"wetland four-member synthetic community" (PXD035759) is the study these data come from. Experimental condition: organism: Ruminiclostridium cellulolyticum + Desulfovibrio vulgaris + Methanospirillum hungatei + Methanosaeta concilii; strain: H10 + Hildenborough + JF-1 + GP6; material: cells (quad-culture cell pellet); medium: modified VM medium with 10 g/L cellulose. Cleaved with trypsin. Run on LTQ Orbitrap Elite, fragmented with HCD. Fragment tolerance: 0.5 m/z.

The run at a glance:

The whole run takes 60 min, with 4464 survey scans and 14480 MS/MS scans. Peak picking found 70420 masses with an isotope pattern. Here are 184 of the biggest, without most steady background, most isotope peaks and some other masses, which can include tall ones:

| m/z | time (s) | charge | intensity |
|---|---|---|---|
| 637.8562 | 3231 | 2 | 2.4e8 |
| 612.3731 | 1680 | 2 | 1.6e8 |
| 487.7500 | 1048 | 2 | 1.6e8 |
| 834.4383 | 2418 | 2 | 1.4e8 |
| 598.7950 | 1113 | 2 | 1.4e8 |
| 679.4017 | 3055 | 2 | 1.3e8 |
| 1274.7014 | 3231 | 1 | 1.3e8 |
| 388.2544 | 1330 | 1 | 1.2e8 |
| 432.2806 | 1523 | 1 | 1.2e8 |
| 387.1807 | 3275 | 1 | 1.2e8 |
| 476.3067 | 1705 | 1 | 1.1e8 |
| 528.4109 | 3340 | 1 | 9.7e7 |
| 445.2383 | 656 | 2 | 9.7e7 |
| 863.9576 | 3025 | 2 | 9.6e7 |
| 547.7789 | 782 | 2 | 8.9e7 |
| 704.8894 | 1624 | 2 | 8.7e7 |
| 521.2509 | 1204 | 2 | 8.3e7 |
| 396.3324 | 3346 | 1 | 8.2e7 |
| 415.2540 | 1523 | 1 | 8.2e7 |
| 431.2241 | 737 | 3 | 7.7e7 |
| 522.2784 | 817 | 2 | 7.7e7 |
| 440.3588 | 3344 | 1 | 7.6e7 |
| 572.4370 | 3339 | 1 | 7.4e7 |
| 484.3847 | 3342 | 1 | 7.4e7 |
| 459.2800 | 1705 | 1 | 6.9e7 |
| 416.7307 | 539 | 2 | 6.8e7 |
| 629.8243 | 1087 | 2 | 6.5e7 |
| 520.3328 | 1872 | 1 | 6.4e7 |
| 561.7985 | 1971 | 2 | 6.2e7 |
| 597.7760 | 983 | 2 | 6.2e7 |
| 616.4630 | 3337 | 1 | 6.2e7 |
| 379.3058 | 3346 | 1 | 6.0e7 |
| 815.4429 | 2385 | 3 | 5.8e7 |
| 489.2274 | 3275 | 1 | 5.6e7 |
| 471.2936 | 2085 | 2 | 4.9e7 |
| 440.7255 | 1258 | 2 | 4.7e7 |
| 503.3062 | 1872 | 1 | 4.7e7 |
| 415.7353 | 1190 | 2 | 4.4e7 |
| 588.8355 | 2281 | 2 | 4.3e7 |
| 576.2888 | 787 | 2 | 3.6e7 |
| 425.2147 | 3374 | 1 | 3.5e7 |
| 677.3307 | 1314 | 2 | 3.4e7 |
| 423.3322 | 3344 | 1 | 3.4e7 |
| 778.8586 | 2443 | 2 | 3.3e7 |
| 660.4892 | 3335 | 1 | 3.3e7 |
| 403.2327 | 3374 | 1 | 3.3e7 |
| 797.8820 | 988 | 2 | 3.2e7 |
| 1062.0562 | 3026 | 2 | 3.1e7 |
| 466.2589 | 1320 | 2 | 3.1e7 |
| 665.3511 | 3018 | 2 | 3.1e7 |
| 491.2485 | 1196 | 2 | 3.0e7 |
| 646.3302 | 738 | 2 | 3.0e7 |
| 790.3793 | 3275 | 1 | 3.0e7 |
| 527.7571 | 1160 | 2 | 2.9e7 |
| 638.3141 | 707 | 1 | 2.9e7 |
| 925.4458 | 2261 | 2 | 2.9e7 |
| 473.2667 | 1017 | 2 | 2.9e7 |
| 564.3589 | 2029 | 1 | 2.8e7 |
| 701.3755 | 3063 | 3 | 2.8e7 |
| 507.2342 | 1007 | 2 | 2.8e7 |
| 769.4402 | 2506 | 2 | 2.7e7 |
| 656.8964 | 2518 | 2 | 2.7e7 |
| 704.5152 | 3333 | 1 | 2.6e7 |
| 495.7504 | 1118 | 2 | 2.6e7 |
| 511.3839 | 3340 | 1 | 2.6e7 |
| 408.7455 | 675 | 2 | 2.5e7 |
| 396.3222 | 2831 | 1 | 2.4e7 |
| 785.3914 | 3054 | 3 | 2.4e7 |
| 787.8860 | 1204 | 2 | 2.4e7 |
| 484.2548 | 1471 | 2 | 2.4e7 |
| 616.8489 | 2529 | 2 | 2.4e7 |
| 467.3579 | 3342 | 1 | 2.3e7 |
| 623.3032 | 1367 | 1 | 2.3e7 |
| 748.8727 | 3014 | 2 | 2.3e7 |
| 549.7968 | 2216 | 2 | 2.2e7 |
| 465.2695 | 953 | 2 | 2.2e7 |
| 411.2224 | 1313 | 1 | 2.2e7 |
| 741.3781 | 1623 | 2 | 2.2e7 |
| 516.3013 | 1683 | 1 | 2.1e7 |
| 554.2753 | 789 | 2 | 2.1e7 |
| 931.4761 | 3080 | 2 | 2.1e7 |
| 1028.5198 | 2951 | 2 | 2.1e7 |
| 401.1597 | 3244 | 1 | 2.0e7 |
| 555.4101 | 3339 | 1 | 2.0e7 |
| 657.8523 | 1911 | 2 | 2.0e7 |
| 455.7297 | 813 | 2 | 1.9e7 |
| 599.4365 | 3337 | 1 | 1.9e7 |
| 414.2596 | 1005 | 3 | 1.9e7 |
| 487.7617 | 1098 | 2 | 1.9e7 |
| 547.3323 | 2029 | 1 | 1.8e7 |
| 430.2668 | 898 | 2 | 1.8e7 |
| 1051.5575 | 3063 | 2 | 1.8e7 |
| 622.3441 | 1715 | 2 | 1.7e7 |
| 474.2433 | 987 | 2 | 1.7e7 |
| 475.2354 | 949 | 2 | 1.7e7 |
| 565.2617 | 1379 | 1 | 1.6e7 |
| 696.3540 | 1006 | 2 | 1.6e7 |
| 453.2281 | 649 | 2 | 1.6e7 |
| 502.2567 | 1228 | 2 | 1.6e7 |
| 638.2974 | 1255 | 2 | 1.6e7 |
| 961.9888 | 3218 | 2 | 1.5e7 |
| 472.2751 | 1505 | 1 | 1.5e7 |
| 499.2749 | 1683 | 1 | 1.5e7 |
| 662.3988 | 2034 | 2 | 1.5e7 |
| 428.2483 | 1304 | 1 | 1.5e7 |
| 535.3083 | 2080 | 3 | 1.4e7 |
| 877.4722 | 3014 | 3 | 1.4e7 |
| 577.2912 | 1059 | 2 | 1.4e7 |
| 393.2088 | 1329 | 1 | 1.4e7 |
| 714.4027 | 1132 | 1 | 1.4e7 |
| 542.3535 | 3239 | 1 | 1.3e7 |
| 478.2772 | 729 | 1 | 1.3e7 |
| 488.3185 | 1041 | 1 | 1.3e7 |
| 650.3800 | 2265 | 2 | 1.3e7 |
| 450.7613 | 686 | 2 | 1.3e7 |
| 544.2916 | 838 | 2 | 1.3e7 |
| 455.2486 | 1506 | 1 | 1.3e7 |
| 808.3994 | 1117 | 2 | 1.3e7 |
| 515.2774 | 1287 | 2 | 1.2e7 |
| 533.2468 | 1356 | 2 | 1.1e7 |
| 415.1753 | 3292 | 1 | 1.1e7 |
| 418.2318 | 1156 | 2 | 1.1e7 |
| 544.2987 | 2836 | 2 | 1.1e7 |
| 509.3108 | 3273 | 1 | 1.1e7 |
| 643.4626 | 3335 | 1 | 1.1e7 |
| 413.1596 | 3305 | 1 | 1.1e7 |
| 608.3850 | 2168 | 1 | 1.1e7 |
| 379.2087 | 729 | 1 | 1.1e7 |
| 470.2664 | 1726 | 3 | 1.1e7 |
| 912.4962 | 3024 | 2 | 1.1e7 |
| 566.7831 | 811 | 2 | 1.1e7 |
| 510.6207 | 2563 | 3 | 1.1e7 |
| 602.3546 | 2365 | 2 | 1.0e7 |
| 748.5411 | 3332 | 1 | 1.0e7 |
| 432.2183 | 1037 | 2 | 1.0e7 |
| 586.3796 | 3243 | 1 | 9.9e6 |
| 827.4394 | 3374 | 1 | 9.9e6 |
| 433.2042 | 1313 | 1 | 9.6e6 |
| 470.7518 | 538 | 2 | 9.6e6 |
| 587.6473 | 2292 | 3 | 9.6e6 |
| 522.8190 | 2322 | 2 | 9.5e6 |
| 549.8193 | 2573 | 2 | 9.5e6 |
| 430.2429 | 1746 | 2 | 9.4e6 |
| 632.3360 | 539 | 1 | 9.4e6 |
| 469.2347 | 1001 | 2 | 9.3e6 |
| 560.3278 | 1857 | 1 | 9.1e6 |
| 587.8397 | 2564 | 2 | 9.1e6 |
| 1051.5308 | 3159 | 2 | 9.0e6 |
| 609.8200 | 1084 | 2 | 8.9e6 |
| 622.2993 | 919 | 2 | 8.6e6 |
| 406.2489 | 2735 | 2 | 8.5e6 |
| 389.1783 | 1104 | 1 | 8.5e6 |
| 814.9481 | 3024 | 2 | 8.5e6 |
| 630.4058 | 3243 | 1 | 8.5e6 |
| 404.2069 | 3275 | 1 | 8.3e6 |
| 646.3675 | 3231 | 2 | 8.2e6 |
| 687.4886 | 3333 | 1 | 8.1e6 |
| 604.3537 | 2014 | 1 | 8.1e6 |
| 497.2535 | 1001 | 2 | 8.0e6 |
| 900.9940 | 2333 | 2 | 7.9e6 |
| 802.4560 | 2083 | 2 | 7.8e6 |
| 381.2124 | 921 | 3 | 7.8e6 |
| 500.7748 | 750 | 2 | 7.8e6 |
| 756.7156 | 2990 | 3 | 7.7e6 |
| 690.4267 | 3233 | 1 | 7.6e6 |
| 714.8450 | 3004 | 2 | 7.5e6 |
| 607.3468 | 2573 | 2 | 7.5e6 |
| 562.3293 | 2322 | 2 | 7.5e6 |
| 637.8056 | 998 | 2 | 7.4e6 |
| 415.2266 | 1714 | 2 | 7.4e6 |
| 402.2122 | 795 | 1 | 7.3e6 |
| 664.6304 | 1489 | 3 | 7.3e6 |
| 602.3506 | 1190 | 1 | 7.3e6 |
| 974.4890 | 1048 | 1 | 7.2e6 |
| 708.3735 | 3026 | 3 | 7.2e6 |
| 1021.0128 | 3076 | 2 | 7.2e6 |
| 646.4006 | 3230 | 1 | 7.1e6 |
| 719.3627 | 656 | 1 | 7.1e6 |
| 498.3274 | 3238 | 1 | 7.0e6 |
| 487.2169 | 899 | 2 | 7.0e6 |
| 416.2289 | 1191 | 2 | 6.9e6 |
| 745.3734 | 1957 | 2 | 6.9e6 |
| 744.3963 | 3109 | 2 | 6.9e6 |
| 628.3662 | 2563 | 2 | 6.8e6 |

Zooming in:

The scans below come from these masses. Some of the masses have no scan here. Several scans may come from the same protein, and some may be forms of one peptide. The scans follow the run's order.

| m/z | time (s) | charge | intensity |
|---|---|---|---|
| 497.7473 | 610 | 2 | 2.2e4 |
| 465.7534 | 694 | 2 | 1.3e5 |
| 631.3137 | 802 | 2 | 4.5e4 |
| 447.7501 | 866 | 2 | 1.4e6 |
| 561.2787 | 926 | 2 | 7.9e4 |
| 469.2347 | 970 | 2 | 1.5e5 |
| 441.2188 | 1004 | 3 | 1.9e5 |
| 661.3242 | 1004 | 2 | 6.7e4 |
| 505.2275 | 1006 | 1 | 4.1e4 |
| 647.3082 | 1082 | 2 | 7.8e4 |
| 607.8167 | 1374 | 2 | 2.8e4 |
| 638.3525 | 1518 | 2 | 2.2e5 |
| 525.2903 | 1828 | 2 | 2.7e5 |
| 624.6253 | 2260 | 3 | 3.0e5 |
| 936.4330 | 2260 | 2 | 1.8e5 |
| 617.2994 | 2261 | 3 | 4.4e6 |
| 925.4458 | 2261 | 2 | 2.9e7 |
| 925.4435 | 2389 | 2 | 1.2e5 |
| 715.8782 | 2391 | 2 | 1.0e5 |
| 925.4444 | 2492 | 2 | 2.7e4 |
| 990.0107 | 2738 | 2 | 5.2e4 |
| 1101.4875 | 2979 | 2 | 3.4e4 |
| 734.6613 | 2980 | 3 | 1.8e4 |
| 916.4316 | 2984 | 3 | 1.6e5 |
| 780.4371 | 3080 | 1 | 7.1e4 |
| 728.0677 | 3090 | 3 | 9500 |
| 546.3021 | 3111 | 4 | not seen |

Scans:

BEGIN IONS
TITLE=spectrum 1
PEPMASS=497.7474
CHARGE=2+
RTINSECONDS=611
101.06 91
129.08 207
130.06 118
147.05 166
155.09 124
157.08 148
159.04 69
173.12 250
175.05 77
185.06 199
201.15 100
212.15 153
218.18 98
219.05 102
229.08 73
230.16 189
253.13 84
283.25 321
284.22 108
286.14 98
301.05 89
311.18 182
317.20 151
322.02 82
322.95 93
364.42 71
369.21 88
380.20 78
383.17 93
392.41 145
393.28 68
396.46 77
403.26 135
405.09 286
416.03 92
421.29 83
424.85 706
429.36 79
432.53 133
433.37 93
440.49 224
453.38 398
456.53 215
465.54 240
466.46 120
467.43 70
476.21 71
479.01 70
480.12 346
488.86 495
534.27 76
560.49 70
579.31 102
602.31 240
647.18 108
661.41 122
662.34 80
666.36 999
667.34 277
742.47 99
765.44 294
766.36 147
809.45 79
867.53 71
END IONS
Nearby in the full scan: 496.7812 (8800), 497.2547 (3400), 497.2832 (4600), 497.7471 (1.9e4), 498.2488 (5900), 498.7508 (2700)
Peaks accounted for: 147.05 y1 +K | 218.18 y2 +A | 317.20 y3 +V | 579.31 y5 +M[Oxidation]D | 666.36 y6 +S | 765.44 y7 +V | 129.08 b2 +AG | 230.16 b3 +T | 201.15 y2-NH3 | 424.85 y8-H2O 2+ | 453.38 y9-H2O 2+ | 212.15 b3-H2O | 311.18 b4-H2O | 101.06 a2 | 488.86 precursor-H2O 2+ | 667.34 y6 M+1 | 766.36 y7 M+1
Rank 1: AGTVSM[Oxidation]DVAK (confidence 99%)
From: Large ribosomal subunit protein uL1 (rplA, B8I5M9)

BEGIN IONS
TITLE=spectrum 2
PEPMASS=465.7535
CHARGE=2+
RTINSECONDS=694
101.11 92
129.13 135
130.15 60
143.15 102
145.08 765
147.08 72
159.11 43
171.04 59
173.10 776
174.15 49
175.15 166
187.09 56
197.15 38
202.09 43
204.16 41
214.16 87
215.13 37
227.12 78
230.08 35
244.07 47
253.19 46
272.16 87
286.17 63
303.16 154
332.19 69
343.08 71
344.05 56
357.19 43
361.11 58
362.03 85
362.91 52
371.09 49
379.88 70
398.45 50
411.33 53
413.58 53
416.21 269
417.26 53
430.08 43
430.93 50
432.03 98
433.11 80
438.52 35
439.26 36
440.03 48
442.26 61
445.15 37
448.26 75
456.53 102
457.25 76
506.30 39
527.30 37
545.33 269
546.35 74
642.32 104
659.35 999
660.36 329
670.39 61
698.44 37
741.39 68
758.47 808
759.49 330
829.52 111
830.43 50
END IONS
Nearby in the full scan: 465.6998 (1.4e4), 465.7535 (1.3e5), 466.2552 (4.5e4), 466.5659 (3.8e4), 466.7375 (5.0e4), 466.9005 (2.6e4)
Peaks accounted for: 175.15 y1 +R | 303.16 y2 +Q | 416.21 y3 +I | 545.33 y4 +E | 659.35 y5 +N | 758.47 y6 +V | 829.52 y7 +A | 173.10 b2 +TA | 272.16 b3 +V | 286.17 y2-NH3 | 527.30 y4-H2O | 642.32 y5-NH3 | 741.39 y6-NH3 | 145.08 a2 | 244.07 a3 | 456.53 precursor-H2O 2+ | 417.26 y3 M+1 | 546.35 y4 M+1 | 660.36 y5 M+1 | 759.49 y6 M+1 | 830.43 y7 M+1
Rank 1: TAVNEIQR (confidence 99%)
From: Methyl-accepting chemotaxis sensory transducer (Ccel_1383, B8I1D9)

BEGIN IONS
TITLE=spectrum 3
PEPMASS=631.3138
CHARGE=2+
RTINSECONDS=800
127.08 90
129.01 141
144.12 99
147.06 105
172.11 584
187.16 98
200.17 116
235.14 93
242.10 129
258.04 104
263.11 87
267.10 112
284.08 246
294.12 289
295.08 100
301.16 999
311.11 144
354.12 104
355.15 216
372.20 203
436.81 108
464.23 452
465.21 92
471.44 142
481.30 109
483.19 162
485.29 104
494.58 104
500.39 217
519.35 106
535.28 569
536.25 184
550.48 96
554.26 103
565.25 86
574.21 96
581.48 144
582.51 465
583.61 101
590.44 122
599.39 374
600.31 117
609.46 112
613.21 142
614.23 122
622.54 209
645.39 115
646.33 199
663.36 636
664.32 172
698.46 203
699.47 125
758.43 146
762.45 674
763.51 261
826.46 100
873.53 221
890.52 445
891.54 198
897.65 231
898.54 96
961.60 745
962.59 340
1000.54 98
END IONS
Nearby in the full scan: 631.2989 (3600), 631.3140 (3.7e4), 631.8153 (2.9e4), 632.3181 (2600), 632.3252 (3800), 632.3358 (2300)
Peaks accounted for: 147.06 y1 +K | 294.12 y2 +M[Oxidation] | 464.23 y4 +GI | 535.28 y5 +A | 663.36 y6 +Q | 762.45 y7 +V | 890.52 y8 +Q | 961.60 y9 +A | 481.30 y9 2+ | 172.11 b2 +NG | 301.16 b3 +E | 372.20 b4 +A | 500.39 b5 +Q | 599.39 b6 +V | 646.33 y6-NH3 | 873.53 y8-NH3 | 284.08 b3-NH3 | 354.12 b4-H2O | 355.15 b4-NH3 | 483.19 b5-NH3 | 144.12 a2 | 622.54 precursor-H2O 2+ | 465.21 y4 M+1 | 536.25 y5 M+1 | 600.31 b6 M+1 | 664.32 y6 M+1 | 763.51 y7 M+1 | 891.54 y8 M+1 | 962.59 y9 M+1
Rank 1: NGEAQVQAGIM[Oxidation]K (confidence 99%)
From: Endonuclease MutS2 (mutS2, B8I1Z8)

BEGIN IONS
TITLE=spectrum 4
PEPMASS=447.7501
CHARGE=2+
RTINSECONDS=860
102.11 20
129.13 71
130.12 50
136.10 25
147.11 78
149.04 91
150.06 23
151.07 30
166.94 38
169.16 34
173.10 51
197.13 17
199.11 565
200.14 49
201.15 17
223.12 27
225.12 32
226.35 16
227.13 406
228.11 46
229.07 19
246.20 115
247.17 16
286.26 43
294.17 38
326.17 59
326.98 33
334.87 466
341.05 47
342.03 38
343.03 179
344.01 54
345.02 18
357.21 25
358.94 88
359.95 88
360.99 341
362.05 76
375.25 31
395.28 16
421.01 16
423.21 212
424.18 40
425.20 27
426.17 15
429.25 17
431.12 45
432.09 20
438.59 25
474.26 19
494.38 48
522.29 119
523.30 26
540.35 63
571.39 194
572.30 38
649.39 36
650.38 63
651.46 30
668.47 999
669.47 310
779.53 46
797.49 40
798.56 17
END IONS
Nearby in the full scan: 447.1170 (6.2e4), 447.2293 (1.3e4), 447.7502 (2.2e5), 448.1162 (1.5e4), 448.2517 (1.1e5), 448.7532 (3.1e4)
Peaks accounted for: 147.11 y1 +K | 246.20 y2 +V | 375.25 y3 +E | 571.39 y5 +PV | 286.26 y5 2+ | 668.47 y6 +P | 334.87 y6 2+ | 797.49 y7 +E | 227.13 b2 +PE | 649.39 b6 | 129.13 y1-H2O | 357.21 y3-H2O | 650.38 y6-H2O | 779.53 y7-H2O | 199.11 a2 | 572.30 y5 M+1 | 669.47 y6 M+1 | 798.56 y7 M+1
Rank 1: PEPPVEVK (confidence 99%)
From: Aminotransferase class I and II (Ccel_1965, B8I3H0)

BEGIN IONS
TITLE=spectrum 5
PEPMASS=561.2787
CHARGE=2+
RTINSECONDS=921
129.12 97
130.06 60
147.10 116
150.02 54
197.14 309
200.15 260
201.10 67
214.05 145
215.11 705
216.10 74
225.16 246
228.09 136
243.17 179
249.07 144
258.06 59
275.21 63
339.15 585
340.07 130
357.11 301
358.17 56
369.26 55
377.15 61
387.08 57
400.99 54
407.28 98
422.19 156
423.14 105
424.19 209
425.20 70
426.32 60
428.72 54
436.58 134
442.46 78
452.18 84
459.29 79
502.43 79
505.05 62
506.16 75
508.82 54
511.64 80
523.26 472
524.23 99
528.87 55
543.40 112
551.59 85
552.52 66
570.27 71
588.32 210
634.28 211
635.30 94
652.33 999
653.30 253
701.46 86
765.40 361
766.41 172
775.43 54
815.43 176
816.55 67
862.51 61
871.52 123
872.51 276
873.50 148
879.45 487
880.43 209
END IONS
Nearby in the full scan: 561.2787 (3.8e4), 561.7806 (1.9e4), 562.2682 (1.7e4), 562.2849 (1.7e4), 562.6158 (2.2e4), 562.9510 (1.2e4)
Peaks accounted for: 147.10 y1 +K | 275.21 y2 +Q | 422.19 y3 +M[Oxidation] | 523.26 y4 +T | 652.33 y5 +E | 765.40 y6 +I | 879.45 y7 +N | 243.17 b2 +EL | 357.11 b3 +N | 129.12 y1-H2O | 506.16 y4-NH3 | 634.28 y5-H2O | 862.51 y7-NH3 | 225.16 b2-H2O | 339.15 b3-H2O | 452.18 b4-H2O | 215.11 a2 | 358.17 b3 M+1 | 524.23 y4 M+1 | 653.30 y5 M+1 | 766.41 y6 M+1 | 880.43 y7 M+1
Rank 1: ELNIETM[Oxidation]QK (confidence 99%)
From: Nicotinate-nucleotide--dimethylbenzimidazole phosphoribosyltransferase (cobT, B8I7A3)

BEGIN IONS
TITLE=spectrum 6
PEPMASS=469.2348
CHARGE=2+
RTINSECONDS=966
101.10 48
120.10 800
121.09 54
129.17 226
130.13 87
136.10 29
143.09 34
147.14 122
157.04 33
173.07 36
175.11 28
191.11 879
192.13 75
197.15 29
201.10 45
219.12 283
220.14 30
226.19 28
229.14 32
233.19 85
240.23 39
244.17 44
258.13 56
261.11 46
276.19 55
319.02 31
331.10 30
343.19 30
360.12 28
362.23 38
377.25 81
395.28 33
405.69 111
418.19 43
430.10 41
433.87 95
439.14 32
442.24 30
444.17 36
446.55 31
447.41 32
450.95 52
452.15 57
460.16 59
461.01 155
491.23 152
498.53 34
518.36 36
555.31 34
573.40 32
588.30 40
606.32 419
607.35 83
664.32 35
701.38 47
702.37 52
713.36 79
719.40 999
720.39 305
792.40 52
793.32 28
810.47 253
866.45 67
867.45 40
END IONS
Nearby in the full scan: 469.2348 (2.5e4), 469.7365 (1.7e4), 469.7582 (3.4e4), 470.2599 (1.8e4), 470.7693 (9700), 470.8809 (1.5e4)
Peaks accounted for: 147.14 y1 +K | 276.19 y2 +E | 377.25 y3 +T | 491.23 y4 +N | 606.32 y5 +D | 719.40 y6 +L | 866.45 y7 +F | 433.87 y7 2+ | 219.12 b2 +AF | 129.17 y1-H2O | 258.13 y2-H2O | 588.30 y5-H2O | 701.38 y6-H2O | 702.37 y6-NH3 | 201.10 b2-H2O | 191.11 a2 | 461.01 precursor-NH3 2+ | 120.10 Imm-F | 607.35 y5 M+1 | 720.39 y6 M+1 | 867.45 y7 M+1
Rank 1: AFLDNTEK (confidence 99%)
From: Methyl-accepting chemotaxis sensory transducer (Ccel_2874, B8I868)

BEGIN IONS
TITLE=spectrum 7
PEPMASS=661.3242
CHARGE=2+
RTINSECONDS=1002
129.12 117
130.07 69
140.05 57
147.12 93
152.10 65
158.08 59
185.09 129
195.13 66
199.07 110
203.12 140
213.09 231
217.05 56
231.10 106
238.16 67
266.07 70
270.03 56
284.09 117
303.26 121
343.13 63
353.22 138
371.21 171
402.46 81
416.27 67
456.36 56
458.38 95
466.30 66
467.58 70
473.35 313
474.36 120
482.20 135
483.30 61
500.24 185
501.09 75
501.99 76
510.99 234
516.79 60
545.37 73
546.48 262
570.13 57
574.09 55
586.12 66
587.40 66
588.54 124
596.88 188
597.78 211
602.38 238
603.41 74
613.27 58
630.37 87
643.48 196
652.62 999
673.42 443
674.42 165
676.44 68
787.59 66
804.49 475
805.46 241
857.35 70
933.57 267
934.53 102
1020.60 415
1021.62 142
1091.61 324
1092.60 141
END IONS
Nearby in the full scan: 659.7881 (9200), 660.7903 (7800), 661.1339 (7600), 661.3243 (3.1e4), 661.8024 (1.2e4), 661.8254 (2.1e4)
Peaks accounted for: 147.12 y1 +K | 303.26 y2 +R | 416.27 y3 +I | 473.35 y4 +G | 602.38 y5 +E | 673.42 y6 +A | 804.49 y7 +M | 933.57 y8 +E | 1020.60 y9 +S | 510.99 y9 2+ | 1091.61 y10 +A | 546.48 y10 2+ | 596.88 y11 2+ +T | 231.10 b2 +ET | 129.12 y1-H2O | 456.36 y4-NH3 | 458.38 y8-H2O 2+ | 213.09 b2-H2O | 284.09 b3-H2O | 371.21 b4-H2O | 500.24 b5-H2O | 203.12 a2 | 652.62 precursor-H2O 2+ | 474.36 y4 M+1 | 501.09 b5-H2O M+1 | 603.41 y5 M+1 | 674.42 y6 M+1 | 805.46 y7 M+1 | 934.53 y8 M+1 | 1021.62 y9 M+1 | 1092.60 y10 M+1
Rank 1: ETASEMAEGIRK (confidence 99%)
From: Putative competence-damage inducible protein (cinA, B8I7D0)

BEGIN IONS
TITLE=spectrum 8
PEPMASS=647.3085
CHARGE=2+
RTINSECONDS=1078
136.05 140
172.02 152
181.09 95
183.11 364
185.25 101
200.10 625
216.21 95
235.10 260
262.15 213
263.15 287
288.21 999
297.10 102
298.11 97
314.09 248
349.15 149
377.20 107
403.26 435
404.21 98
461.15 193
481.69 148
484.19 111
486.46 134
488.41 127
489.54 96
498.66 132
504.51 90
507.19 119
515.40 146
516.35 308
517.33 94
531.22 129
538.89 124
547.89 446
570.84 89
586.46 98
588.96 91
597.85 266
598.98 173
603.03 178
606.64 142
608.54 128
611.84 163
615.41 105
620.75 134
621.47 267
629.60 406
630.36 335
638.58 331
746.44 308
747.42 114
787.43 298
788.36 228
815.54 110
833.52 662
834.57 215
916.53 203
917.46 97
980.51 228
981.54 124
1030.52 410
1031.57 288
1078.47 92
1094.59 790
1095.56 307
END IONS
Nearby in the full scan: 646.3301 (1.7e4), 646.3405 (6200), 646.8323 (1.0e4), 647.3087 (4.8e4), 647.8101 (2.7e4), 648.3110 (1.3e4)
Peaks accounted for: 288.21 y2 +LR | 403.26 y3 +D | 516.35 y4 +I | 746.44 y6 +TE | 833.52 y7 +S | 980.51 y8 +M[Oxidation] | 1094.59 y9 +N | 547.89 y9 2+ | 611.84 y10 2+ +Q | 200.10 b2 +AQ | 314.09 b3 +N | 461.15 b4 +M[Oxidation] | 183.11 b2-NH3 | 297.10 b3-NH3 | 531.22 b5-NH3 | 638.58 precursor-H2O 2+ | 404.21 y3 M+1 | 517.33 y4 M+1 | 747.42 y6 M+1 | 834.57 y7 M+1 | 981.54 y8 M+1 | 1095.56 y9 M+1
Rank 1: AQNM[Oxidation]STEIDLR (confidence 99%)
From: Endonuclease MutS2 (mutS2, B8I1Z8)

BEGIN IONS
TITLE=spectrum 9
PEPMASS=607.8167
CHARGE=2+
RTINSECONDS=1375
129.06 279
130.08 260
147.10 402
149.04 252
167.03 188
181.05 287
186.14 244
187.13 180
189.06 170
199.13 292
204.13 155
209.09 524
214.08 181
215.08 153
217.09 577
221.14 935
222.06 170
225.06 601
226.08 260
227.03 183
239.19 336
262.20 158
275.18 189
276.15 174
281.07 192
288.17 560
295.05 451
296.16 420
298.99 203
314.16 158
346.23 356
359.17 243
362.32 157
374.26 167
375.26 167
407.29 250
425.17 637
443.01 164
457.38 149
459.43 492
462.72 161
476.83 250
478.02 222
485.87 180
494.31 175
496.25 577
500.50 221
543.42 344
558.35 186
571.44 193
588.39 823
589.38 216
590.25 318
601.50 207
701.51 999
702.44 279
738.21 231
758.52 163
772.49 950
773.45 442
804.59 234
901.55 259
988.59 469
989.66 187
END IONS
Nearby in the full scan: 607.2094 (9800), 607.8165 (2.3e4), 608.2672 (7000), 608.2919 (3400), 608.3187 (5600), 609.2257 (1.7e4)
Peaks accounted for: 147.10 y1 +K | 275.18 y2 +Q | 346.23 y3 +A | 459.43 y4 +L | 588.39 y5 +E | 295.05 y5 2+ | 701.51 y6 +L | 772.49 y7 +A | 901.55 y8 +E | 988.59 y9 +S | 543.42 y10 2+ +P | 314.16 b3 +EPS | 209.09 b2-H2O | 425.17 b4-H2O | 496.25 b5-H2O | 199.13 a2 | 589.38 y5 M+1 | 702.44 y6 M+1 | 773.45 y7 M+1 | 989.66 y9 M+1
Rank 1: EPSEALELAQK (confidence 99%)
From: Large ribosomal subunit protein uL1 (rplA, B8I5M9)

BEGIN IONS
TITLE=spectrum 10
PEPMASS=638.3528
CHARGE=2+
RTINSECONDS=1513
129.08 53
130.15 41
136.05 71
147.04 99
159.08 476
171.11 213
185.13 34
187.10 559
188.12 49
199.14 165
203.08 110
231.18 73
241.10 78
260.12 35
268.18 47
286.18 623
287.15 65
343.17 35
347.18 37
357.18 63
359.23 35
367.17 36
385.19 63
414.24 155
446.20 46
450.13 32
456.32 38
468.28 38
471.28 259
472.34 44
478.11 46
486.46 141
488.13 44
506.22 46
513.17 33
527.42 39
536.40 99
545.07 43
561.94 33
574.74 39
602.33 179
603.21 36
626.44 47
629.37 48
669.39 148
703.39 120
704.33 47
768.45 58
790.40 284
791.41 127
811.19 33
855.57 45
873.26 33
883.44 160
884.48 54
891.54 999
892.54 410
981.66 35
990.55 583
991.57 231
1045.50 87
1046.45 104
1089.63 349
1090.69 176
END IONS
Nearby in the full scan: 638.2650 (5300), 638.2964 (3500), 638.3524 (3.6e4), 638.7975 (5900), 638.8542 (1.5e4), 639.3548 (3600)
Peaks accounted for: 147.04 y1 +K | 260.12 y2 +I | 414.24 y4 +PG | 471.28 y5 +G | 602.33 y6 +M | 703.39 y7 +T | 790.40 y8 +S | 891.54 y9 +T | 446.20 y9 2+ | 990.55 y10 +V | 1089.63 y11 +V | 187.10 b2 +SV | 286.18 b3 +V | 385.19 b4 +V | 486.46 b5 +T | 129.08 y1-H2O | 536.40 y11-H2O 2+ | 268.18 b3-H2O | 367.17 b4-H2O | 468.28 b5-H2O | 159.08 a2 | 357.18 a4 | 629.37 precursor-H2O 2+ | 472.34 y5 M+1 | 603.21 y6 M+1 | 704.33 y7 M+1 | 791.41 y8 M+1 | 892.54 y9 M+1 | 991.57 y10 M+1 | 1090.69 y11 M+1
Rank 1: SVVVTSTMGPGIK (confidence 99%)
From: Large ribosomal subunit protein uL1 (rplA, B8I5M9)

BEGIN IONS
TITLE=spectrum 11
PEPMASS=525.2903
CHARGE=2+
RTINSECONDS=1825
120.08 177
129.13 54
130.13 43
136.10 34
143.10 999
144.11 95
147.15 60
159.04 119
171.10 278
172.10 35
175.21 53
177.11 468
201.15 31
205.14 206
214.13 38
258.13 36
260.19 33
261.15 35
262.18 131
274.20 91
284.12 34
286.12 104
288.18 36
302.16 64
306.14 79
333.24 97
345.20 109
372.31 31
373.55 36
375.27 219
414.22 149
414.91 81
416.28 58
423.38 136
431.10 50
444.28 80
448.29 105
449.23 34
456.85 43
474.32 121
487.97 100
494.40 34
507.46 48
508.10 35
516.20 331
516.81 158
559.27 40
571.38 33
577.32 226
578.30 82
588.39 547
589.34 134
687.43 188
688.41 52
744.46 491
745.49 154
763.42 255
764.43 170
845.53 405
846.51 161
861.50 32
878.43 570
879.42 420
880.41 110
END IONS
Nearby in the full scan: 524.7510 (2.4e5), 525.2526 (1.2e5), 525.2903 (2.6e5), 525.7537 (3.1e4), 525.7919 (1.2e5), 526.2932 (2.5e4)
Peaks accounted for: 175.21 y1 +R | 262.18 y2 +S | 375.27 y3 +L | 474.32 y4 +V | 588.39 y5 +N | 687.43 y6 +V | 744.46 y7 +G | 845.53 y8 +T | 423.38 y8 2+ | 205.14 b2 +GF | 306.14 b3 +T | 571.38 y5-NH3 | 487.97 y9-H2O 2+ | 288.18 b3-H2O | 345.20 b4-H2O | 444.28 b5-H2O | 559.27 b6-NH3 | 177.11 a2 | 516.20 precursor-H2O 2+ | 120.08 Imm-F | 589.34 y5 M+1 | 688.41 y6 M+1 | 745.49 y7 M+1 | 846.51 y8 M+1
Rank 1: GFTGVNVLSR (confidence 99%)
From: Nicotinate-nucleotide--dimethylbenzimidazole phosphoribosyltransferase (cobT, B8I7A3)

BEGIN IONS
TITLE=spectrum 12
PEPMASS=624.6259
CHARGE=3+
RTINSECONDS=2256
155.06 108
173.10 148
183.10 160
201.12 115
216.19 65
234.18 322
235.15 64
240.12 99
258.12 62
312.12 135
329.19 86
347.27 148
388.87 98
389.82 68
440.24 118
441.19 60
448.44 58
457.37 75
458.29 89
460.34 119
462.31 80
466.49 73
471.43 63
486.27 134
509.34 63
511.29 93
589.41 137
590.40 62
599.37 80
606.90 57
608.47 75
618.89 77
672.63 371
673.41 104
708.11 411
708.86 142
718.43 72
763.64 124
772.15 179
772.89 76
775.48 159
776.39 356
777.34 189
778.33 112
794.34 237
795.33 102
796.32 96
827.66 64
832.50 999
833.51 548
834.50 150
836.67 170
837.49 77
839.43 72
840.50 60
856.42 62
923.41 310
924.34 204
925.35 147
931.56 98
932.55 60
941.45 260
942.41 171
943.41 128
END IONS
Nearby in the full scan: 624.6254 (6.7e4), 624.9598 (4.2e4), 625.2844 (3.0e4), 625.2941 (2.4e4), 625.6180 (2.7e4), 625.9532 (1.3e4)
Peaks accounted for: 234.18 y2 +SK | 347.27 y3 +I | 460.34 y4 +L | 589.41 y5 +E | 718.43 y6 +E | 775.48 y7 +G | 832.50 y8 +G | 931.56 y9 +V | 466.49 y9 2+ | 608.47 y11 2+ +D[Cation:Na]F | 672.63 y13 2+ +GA | 708.11 y14 2+ +A | 772.15 y15 2+ +Q | 836.67 y16 2+ +E | 201.12 b2 +EA | 458.29 b4 +EQ | 794.34 b8 | 941.45 b9 +F | 471.43 b9 2+ | 216.19 y2-H2O | 457.37 y9-H2O 2+ | 599.37 y11-H2O 2+ | 183.10 b2-H2O | 312.12 b3-H2O | 440.24 b4-H2O | 511.29 b5-H2O | 776.39 b8-H2O | 923.41 b9-H2O | 462.31 b9-H2O 2+ | 173.10 a2 | 329.19 y3-H2O or b7 2+ | 763.64 b15 2+ or y15-NH3 2+ | 590.40 y5 M+1 | 795.33 b8 M+1 | 833.51 y8 M+1 | 924.34 b9-H2O M+1 | 932.55 y9 M+1 | 942.41 b9 M+1
Rank 1: EAEQAGADFVGGEELISK plus a sodium ion in place of a proton (+21.982 Da), site not determined (confidence 90%)
From: Large ribosomal subunit protein uL1 (rplA, B8I5M9)

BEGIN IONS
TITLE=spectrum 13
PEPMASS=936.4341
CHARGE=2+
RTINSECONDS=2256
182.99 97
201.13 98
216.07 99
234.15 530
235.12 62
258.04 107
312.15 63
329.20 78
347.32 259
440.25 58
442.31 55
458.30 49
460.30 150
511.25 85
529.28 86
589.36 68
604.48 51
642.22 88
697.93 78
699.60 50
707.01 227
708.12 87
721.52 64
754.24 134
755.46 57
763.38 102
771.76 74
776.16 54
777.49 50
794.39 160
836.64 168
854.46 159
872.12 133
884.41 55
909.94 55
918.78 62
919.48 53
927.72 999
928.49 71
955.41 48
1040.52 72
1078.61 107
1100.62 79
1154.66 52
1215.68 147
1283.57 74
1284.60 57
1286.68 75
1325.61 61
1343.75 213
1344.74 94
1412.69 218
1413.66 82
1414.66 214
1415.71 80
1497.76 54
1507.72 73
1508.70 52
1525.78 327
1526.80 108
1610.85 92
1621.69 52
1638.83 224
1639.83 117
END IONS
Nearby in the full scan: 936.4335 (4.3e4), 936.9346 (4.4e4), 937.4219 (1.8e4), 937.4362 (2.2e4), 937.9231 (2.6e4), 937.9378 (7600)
Same neutral mass as scan 12, in a different charge state and at about the same time. Recurring here: scan 12's b2, b4, b8, y2, y3, y4, y5 and y16 2+.
Peaks accounted for: 234.15 y2 +SK | 347.32 y3 +I | 460.30 y4 +L | 589.36 y5 +E | 1078.61 y10 | 1215.68 y11 +D[Cation:Na] | 1286.68 y12 +A | 1343.75 y13 +G | 1414.66 y14 +A | 836.64 y16 2+ +EQ | 872.12 y17 2+ +A | 201.13 b2 +EA | 458.30 b4 +EQ | 529.28 b5 +A | 794.39 b8 +GAD[Cation:Na] | 1040.52 b10 +FV | 1154.66 b12 +GG | 1283.57 b13 +E | 1412.69 b14 +E | 1525.78 b15 +L | 1638.83 b16 +I | 442.31 y4-H2O | 1325.61 y13-H2O | 312.15 b3-H2O | 440.25 b4-H2O | 511.25 b5-H2O | 777.49 b8-NH3 | 1507.72 b15-H2O | 1621.69 b16-NH3 | 1497.76 a15 | 1610.85 a16 | 927.72 precursor-H2O 2+ | 1284.60 b13 M+1 | 1344.74 y13 M+1 | 1413.66 b14 M+1 | 1415.71 y14 M+1 | 1526.80 b15 M+1 | 1639.83 b16 M+1
Rank 1: EAEQAGADFVGGEELISK with a sodium ion in place of a proton (+21.982 Da); the site is not settled (confidence 90%)
From: Large ribosomal subunit protein uL1 (rplA, B8I5M9)

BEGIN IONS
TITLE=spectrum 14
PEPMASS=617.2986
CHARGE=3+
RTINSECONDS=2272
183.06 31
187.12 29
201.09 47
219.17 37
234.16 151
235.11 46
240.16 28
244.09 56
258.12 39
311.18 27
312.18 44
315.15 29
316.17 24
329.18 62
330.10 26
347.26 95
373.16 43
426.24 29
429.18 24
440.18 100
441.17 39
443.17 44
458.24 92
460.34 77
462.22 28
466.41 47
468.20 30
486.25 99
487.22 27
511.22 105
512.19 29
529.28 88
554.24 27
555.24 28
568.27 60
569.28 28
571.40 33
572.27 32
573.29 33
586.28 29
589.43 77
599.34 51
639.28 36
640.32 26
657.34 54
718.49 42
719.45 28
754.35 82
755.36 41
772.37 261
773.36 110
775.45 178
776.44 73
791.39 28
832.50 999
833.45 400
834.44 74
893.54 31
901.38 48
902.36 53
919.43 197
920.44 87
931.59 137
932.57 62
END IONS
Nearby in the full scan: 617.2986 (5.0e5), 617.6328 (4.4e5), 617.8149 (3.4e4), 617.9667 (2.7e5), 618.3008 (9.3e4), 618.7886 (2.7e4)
Compared with scan 13, this peptide measures about 21.98 Da lighter. The peaks in common include scan 13's b2, b4, b5, y2, y3, y4 and y5. Shifted by that mass: that scan's b8 to 772.37.
Peaks accounted for: 234.16 y2 +SK | 347.26 y3 +I | 460.34 y4 +L | 589.43 y5 +E | 718.49 y6 +E | 775.45 y7 +G | 832.50 y8 +G | 931.59 y9 +V | 466.41 y9 2+ | 201.09 b2 +EA | 458.24 b4 +EQ | 529.28 b5 +A | 586.28 b6 +G | 657.34 b7 +A | 772.37 b8 +D | 919.43 b9 +F | 571.40 y5-H2O | 312.18 b3-H2O | 440.18 b4-H2O | 511.22 b5-H2O | 568.27 b6-H2O | 639.28 b7-H2O | 754.35 b8-H2O | 901.38 b9-H2O | 512.19 b5-H2O M+1 | 773.36 b8 M+1 | 776.44 y7 M+1 | 833.45 y8 M+1 | 920.44 b9 M+1 | 932.57 y9 M+1
Rank 1: EAEQAGADFVGGEELISK (confidence 99%)
From: Large ribosomal subunit protein uL1 (rplA, B8I5M9)

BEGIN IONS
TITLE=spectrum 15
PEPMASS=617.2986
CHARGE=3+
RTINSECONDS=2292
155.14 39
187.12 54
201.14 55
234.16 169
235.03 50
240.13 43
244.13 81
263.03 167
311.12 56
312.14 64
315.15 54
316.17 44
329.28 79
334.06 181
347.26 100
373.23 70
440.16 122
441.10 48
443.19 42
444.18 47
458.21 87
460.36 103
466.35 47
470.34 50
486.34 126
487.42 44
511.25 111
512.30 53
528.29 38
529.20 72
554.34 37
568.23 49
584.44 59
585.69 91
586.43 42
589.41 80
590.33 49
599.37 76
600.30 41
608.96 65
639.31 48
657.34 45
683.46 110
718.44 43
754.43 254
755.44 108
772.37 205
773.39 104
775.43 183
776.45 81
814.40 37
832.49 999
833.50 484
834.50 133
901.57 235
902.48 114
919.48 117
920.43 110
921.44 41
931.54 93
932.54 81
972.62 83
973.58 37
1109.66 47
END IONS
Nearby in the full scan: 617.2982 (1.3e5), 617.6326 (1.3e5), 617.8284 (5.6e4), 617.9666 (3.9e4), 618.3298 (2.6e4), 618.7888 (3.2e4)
The same precursor as scan 14 and at about the same time. Shared peaks include scan 14's y3, y4, y5, y6, y7, y8, y9 and y9 2+.
Peaks accounted for: 234.16 y2 +SK | 347.26 y3 +I | 460.36 y4 +L | 589.41 y5 +E | 718.44 y6 +E | 775.43 y7 +G | 832.49 y8 +G | 931.54 y9 +V | 466.35 y9 2+ | 201.14 b2 +EA | 458.21 b4 +EQ | 586.43 b6 +AG | 657.34 b7 +A | 772.37 b8 +D | 919.48 b9 +F | 814.40 y8-H2O | 312.14 b3-H2O | 440.16 b4-H2O | 511.25 b5-H2O | 568.23 b6-H2O | 639.31 b7-H2O | 754.43 b8-H2O | 755.44 b8-H2O M+1 | 773.39 b8 M+1 | 776.45 y7 M+1 | 833.50 y8 M+1
Rank 1: EAEQAGADFVGGEELISK (confidence 99%)
From: Large ribosomal subunit protein uL1 (rplA, B8I5M9)

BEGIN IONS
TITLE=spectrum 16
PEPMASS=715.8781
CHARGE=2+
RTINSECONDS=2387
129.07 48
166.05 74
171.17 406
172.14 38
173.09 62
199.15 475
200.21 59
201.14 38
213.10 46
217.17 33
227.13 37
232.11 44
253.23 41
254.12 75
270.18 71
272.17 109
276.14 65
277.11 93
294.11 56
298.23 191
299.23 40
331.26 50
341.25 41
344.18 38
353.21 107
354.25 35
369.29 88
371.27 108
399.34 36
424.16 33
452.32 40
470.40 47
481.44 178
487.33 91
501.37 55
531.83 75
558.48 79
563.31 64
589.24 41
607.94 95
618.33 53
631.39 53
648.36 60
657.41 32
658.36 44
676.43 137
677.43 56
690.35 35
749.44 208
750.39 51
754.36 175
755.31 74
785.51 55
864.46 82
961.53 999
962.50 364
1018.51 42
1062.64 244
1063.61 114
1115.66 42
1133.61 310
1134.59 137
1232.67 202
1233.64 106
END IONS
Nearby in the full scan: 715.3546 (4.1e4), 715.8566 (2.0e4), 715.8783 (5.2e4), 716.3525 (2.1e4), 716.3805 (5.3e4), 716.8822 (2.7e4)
Peaks accounted for: 232.11 y2 +GR | 331.26 y3 +V | 487.33 y5 +GV | 618.33 y6 +M | 749.44 y7 +M | 864.46 y8 +D | 961.53 y9 +P | 481.44 y9 2+ | 1062.64 y10 +T | 531.83 y10 2+ | 1133.61 y11 +A | 1232.67 y12 +V | 199.15 b2 +VV | 298.23 b3 +V | 369.29 b4 +A | 470.40 b5 +T | 1115.66 y11-H2O | 607.94 y12-H2O 2+ | 452.32 b5-H2O | 171.17 a2 | 270.18 a3 | 341.25 a4 | 785.51 a8 | 750.39 y7 M+1 | 962.50 y9 M+1 | 1063.61 y10 M+1 | 1134.59 y11 M+1 | 1233.64 y12 M+1
Rank 1: VVVATPDMMGVVGR (confidence 99%)
From: Large ribosomal subunit protein uL1 (rplA, B8I5M9)

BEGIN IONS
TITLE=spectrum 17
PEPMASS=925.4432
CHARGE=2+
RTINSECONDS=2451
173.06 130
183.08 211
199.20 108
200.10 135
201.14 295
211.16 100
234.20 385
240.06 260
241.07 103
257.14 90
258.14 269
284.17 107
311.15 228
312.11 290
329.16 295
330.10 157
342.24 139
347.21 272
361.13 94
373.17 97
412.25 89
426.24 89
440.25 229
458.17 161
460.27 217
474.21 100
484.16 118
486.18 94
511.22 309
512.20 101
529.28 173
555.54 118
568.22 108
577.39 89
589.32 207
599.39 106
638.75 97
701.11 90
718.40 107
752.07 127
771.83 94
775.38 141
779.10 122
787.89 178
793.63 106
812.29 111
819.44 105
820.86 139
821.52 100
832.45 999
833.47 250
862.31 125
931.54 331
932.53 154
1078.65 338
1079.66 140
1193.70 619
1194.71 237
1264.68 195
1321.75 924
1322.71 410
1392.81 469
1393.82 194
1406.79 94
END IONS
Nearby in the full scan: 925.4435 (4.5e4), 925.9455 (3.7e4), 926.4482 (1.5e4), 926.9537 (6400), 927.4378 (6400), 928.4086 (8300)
The same neutral mass as scan 14, at another charge, but 3 min later. The peaks in common include scan 14's y2, y3, y4, y5, y6, y7, y8 and y9.
Peaks accounted for: 234.20 y2 +SK | 347.21 y3 +I | 460.27 y4 +L | 589.32 y5 +E | 718.40 y6 +E | 775.38 y7 +G | 832.45 y8 +G | 931.54 y9 +V | 1078.65 y10 +F | 1193.70 y11 +D | 1264.68 y12 +A | 1321.75 y13 +G | 1392.81 y14 +A | 201.14 b2 +EA | 458.17 b4 +EQ | 529.28 b5 +A | 183.08 b2-H2O | 312.11 b3-H2O | 440.25 b4-H2O | 511.22 b5-H2O | 568.22 b6-H2O | 173.06 a2 | 833.47 y8 M+1 | 932.53 y9 M+1 | 1079.66 y10 M+1 | 1194.71 y11 M+1 | 1322.71 y13 M+1 | 1393.82 y14 M+1
Rank 1: EAEQAGADFVGGEELISK (confidence 99%)
From: Large ribosomal subunit protein uL1 (rplA, B8I5M9)

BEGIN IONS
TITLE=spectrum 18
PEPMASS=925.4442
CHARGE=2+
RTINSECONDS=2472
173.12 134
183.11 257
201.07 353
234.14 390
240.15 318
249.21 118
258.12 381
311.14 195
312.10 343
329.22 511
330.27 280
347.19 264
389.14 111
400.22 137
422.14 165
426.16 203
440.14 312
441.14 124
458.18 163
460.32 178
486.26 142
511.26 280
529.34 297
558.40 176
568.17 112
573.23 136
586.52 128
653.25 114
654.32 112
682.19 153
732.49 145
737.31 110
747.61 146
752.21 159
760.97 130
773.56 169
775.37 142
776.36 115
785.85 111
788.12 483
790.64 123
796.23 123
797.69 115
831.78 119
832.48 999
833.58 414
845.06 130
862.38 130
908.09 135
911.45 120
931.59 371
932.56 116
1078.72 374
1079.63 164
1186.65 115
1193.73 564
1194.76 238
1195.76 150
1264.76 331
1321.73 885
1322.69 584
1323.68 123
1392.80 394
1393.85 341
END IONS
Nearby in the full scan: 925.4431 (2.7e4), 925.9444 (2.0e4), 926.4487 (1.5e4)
Same neutral mass as scan 14, in a different charge state, but 3 min later. The peaks in common include that scan's b4, b5, y2, y3, y4, y7, y8 and y9.
Peaks accounted for: 234.14 y2 +SK | 347.19 y3 +I | 460.32 y4 +L | 775.37 y7 +GEE | 832.48 y8 +G | 931.59 y9 +V | 1078.72 y10 +F | 1193.73 y11 +D | 1264.76 y12 +A | 1321.73 y13 +G | 1392.80 y14 +A | 760.97 y15 2+ +Q | 201.07 b2 +EA | 458.18 b4 +EQ | 529.34 b5 +A | 183.11 b2-H2O | 511.26 b5-H2O | 173.12 a2 | 558.40 a6 | 833.58 y8 M+1 | 932.56 y9 M+1 | 1079.63 y10 M+1 | 1194.76 y11 M+1 | 1322.69 y13 M+1 | 1393.85 y14 M+1
Rank 1: EAEQAGADFVGGEELISK (confidence 99%)
From: Large ribosomal subunit protein uL1 (rplA, B8I5M9)

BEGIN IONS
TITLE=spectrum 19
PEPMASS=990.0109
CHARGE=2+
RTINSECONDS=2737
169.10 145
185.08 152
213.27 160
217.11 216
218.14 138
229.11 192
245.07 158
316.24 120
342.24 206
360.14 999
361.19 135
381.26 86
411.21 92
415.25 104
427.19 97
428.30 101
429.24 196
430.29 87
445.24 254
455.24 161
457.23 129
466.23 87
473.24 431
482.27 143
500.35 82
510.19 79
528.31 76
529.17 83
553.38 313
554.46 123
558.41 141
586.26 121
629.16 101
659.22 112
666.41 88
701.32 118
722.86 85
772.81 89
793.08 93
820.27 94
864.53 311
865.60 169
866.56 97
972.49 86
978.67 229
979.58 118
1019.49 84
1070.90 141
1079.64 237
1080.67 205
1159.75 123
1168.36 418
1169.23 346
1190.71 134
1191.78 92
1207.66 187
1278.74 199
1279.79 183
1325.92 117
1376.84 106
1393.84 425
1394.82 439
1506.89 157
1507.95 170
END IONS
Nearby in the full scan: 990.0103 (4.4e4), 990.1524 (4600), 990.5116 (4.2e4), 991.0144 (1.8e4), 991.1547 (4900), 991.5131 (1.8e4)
Peaks accounted for: 381.26 y3 +YAK | 482.27 y4 +T | 553.38 y5 +A | 666.41 y6 +I | 864.53 y8 +PT | 978.67 y9 +N | 1079.64 y10 +T | 1207.66 y11 +Q | 1278.74 y12 +A | 1393.84 y13 +D | 1506.89 y14 +I | 245.07 b2 +IM | 360.14 b3 +D | 473.24 b4 +L | 586.26 b5 +I | 701.32 b6 +D | 1190.71 y11-NH3 | 342.24 b3-H2O | 455.24 b4-H2O | 217.11 a2 | 445.24 a4 | 558.41 a5 | 361.19 b3 M+1 | 554.46 y5 M+1 | 865.60 y8 M+1 | 979.58 y9 M+1 | 1080.67 y10 M+1 | 1191.78 y11-NH3 M+1 | 1279.79 y12 M+1 | 1394.82 y13 M+1 | 1507.95 y14 M+1
Rank 1: IMDLIDAQTNPTIATYAK (confidence 99%)
From: Putative competence-damage inducible protein (cinA, B8I7D0)

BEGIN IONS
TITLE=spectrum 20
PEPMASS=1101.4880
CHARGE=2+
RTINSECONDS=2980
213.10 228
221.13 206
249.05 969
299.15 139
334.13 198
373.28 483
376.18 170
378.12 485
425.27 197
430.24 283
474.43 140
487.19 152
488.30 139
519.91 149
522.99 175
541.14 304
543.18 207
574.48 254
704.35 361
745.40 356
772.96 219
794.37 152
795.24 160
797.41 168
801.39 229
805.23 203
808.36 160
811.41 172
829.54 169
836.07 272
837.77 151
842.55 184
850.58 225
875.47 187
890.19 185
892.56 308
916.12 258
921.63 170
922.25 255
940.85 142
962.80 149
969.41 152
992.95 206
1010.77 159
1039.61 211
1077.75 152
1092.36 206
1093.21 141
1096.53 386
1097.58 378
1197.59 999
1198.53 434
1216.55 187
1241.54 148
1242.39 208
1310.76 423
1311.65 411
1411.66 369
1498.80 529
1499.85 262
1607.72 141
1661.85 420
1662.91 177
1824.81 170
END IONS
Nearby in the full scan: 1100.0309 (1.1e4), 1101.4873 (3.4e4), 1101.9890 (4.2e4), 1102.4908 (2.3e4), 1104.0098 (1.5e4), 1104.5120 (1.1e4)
Peaks accounted for: 373.28 y3 +PEK | 487.19 y4 +N | 574.48 y5 +S | 745.40 y7 +GN | 892.56 y8 +F | 1039.61 y9 +F | 1096.53 y10 +G | 1197.59 y11 +T | 1310.76 y12 +I | 1411.66 y13 +T | 1498.80 y14 +S | 1661.85 y15 +Y | 1824.81 y16 +Y | 249.05 b2 +M[Oxidation]T | 378.12 b3 +E | 541.14 b4 +Y | 704.35 b5 +Y | 221.13 a2 | 1092.36 precursor-H2O 2+ | 1198.53 y11 M+1 | 1311.65 y12 M+1 | 1499.85 y14 M+1 | 1662.91 y15 M+1
Rank 1: M[Oxidation]TEYYSTITGFFGNSNPEK (confidence 99%)
From: Diaminopimelate decarboxylase (lysA, B8I697)

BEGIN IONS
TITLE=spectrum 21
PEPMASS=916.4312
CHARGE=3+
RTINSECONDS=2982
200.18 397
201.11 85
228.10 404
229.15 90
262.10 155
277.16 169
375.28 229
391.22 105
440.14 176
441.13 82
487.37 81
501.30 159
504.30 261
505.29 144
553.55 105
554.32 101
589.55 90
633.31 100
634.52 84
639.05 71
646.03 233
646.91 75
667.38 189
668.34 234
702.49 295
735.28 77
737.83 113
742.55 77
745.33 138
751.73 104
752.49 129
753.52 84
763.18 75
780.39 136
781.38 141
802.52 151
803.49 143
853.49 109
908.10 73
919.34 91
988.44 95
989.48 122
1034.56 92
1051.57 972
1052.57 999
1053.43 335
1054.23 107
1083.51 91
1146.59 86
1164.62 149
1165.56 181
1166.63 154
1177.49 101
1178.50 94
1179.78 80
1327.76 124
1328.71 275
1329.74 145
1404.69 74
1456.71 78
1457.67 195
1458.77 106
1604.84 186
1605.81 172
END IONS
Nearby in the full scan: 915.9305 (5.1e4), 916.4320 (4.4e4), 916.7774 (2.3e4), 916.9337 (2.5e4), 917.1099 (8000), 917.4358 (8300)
Peaks accounted for: none made
Rank 1: unidentified

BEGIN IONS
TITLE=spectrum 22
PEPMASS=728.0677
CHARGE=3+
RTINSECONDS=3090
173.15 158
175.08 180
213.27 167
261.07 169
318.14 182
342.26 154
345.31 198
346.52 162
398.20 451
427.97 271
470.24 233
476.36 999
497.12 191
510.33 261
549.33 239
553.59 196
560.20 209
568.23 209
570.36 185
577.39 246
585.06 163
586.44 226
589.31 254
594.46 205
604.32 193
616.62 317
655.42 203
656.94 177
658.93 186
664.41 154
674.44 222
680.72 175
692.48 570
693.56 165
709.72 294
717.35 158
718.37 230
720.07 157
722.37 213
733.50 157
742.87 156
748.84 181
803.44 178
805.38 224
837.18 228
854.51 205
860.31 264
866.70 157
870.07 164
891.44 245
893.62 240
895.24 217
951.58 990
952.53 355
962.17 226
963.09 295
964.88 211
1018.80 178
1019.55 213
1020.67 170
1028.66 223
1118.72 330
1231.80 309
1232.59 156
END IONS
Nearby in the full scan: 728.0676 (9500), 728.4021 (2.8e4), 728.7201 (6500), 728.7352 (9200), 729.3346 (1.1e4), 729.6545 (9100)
Peaks accounted for: 604.32 y5 | 717.35 y6 +I | 854.51 y7 +H | 427.97 y7 2+ | 951.58 y8 +P | 476.36 y8 2+ | 803.44 y15 2+ | 860.31 y16 2+ +L | 577.39 b5 | 891.44 b9 | 1019.55 b10 +Q | 510.33 b10 2+ | 1118.72 b11 +V | 1231.80 b12 +I | 616.62 b12 2+ | 733.50 b14 2+ +PH | 962.17 b18 2+ | 586.44 y5-H2O | 674.44 b7-NH3 | 1018.80 b19 2+ or y19-H2O 2+ | 722.37 precursor-H2O 3+ | 952.53 y8 M+1 | 1020.67 b10 M+1
Rank 1: KGDYLGGTVQVIPHITNEIK (confidence 99%)
From: CTP synthase (pyrG, B8I598)

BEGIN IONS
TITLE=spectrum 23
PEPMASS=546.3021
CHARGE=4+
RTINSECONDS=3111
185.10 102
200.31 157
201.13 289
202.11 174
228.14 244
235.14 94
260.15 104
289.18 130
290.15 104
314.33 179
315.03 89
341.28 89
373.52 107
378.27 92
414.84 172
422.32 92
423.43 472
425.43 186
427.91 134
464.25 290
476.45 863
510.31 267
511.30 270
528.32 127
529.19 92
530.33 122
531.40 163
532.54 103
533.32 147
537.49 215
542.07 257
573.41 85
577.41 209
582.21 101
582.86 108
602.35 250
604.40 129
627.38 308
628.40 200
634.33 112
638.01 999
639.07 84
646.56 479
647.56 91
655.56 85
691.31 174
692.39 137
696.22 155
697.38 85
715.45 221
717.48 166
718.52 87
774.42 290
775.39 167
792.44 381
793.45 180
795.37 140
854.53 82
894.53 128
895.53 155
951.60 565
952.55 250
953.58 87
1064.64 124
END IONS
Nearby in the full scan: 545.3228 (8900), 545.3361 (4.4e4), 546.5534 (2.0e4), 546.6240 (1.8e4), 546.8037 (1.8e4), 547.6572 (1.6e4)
The same neutral mass as scan 22, in a different charge state and at about the same time. Shared peaks include that scan's b5, b10 2+, y5, y6, y7, y7 2+, y8 and y8 2+.
Peaks accounted for: 260.15 y2 +IK | 604.40 y5 +TNE | 717.48 y6 +I | 854.53 y7 +H | 427.91 y7 2+ | 951.60 y8 +P | 476.45 y8 2+ | 1064.64 y9 +I | 646.56 y11 2+ +QV | 696.22 y12 2+ +V | 464.25 b4 | 577.41 b5 +L | 289.18 b5 2+ | 634.33 b6 +G | 691.31 b7 +G | 792.44 b8 +T | 510.31 b10 2+ +VQ | 774.42 b8-H2O | 542.07 precursor-H2O 4+ | 718.52 y6 M+1 | 793.45 b8 M+1 | 952.55 y8 M+1
Rank 1: KGDYLGGTVQVIPHITNEIK (confidence 99%)
From: CTP synthase (pyrG, B8I598)

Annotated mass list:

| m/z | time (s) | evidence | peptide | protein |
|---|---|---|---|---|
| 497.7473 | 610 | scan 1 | AGTVSM[Oxidation]DVAK | rplA |
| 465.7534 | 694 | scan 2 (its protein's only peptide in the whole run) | TAVNEIQR | Methyl-accepting chemotaxis sensory transducer (B8I1D9) (rests on one peptide) |
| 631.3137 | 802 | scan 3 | NGEAQVQAGIM[Oxidation]K | mutS2 |
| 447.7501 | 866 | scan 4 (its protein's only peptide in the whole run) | PEPPVEVK | Aminotransferase class I and II (B8I3H0) (rests on one peptide) |
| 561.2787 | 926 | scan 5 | ELNIETM[Oxidation]QK | cobT |
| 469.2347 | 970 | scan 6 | AFLDNTEK | Methyl-accepting chemotaxis sensory transducer (B8I868) |
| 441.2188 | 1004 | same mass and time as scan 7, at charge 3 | ETASEMAEGIRK | cinA |
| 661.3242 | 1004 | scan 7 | ETASEMAEGIRK | cinA |
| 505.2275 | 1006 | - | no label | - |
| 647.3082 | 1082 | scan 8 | AQNM[Oxidation]STEIDLR | mutS2 |
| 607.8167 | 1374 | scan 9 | EPSEALELAQK | rplA |
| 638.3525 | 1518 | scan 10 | SVVVTSTMGPGIK | rplA |
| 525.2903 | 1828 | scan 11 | GFTGVNVLSR | cobT |
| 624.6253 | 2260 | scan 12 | EAEQAGADFVGGEELISK with a sodium ion in place of a proton (+21.982 Da); the site is not settled | rplA |
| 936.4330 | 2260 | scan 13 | EAEQAGADFVGGEELISK and a sodium ion in place of a proton (+21.982 Da), position not fixed by the fragments | rplA |
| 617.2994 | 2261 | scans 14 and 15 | EAEQAGADFVGGEELISK | rplA |
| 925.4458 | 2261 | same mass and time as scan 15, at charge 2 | EAEQAGADFVGGEELISK | rplA |
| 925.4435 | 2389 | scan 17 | EAEQAGADFVGGEELISK | rplA |
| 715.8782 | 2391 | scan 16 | VVVATPDMMGVVGR | rplA |
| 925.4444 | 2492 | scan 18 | EAEQAGADFVGGEELISK | rplA |
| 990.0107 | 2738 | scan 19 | IMDLIDAQTNPTIATYAK | cinA |
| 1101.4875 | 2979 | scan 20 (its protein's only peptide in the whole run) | M[Oxidation]TEYYSTITGFFGNSNPEK | lysA (rests on one peptide) |
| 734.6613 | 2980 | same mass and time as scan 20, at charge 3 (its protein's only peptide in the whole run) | M[Oxidation]TEYYSTITGFFGNSNPEK | lysA (rests on one peptide) |
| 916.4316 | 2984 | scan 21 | no label | - |
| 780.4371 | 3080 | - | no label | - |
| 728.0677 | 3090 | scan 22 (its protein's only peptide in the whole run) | KGDYLGGTVQVIPHITNEIK | pyrG (rests on one peptide) |
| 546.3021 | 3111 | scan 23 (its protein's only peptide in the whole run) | KGDYLGGTVQVIPHITNEIK | pyrG (rests on one peptide) |

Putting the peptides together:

- Scans 1, 9, 10, 12, 13, 14, 15, 16, 17 and 18: 5 peptides of Large ribosomal subunit protein uL1 (rplA, B8I5M9). These scans cover residues 21-31, 85-102, 113-126, 142-151 and 211-223 of its 230 residues.
- Scans 3 and 8: 2 peptides of Endonuclease MutS2 (mutS2, B8I1Z8). These scans cover residues 668-679 and 710-720 of its 792 residues.
- Scans 5 and 11: 2 peptides of Nicotinate-nucleotide--dimethylbenzimidazole phosphoribosyltransferase (cobT, B8I7A3). These scans cover residues 12-20 and 93-102 of its 352 residues.
- Scans 7 and 19: 2 peptides of Putative competence-damage inducible protein (cinA, B8I7D0). These scans cover residues 195-212 and 329-340 of its 415 residues.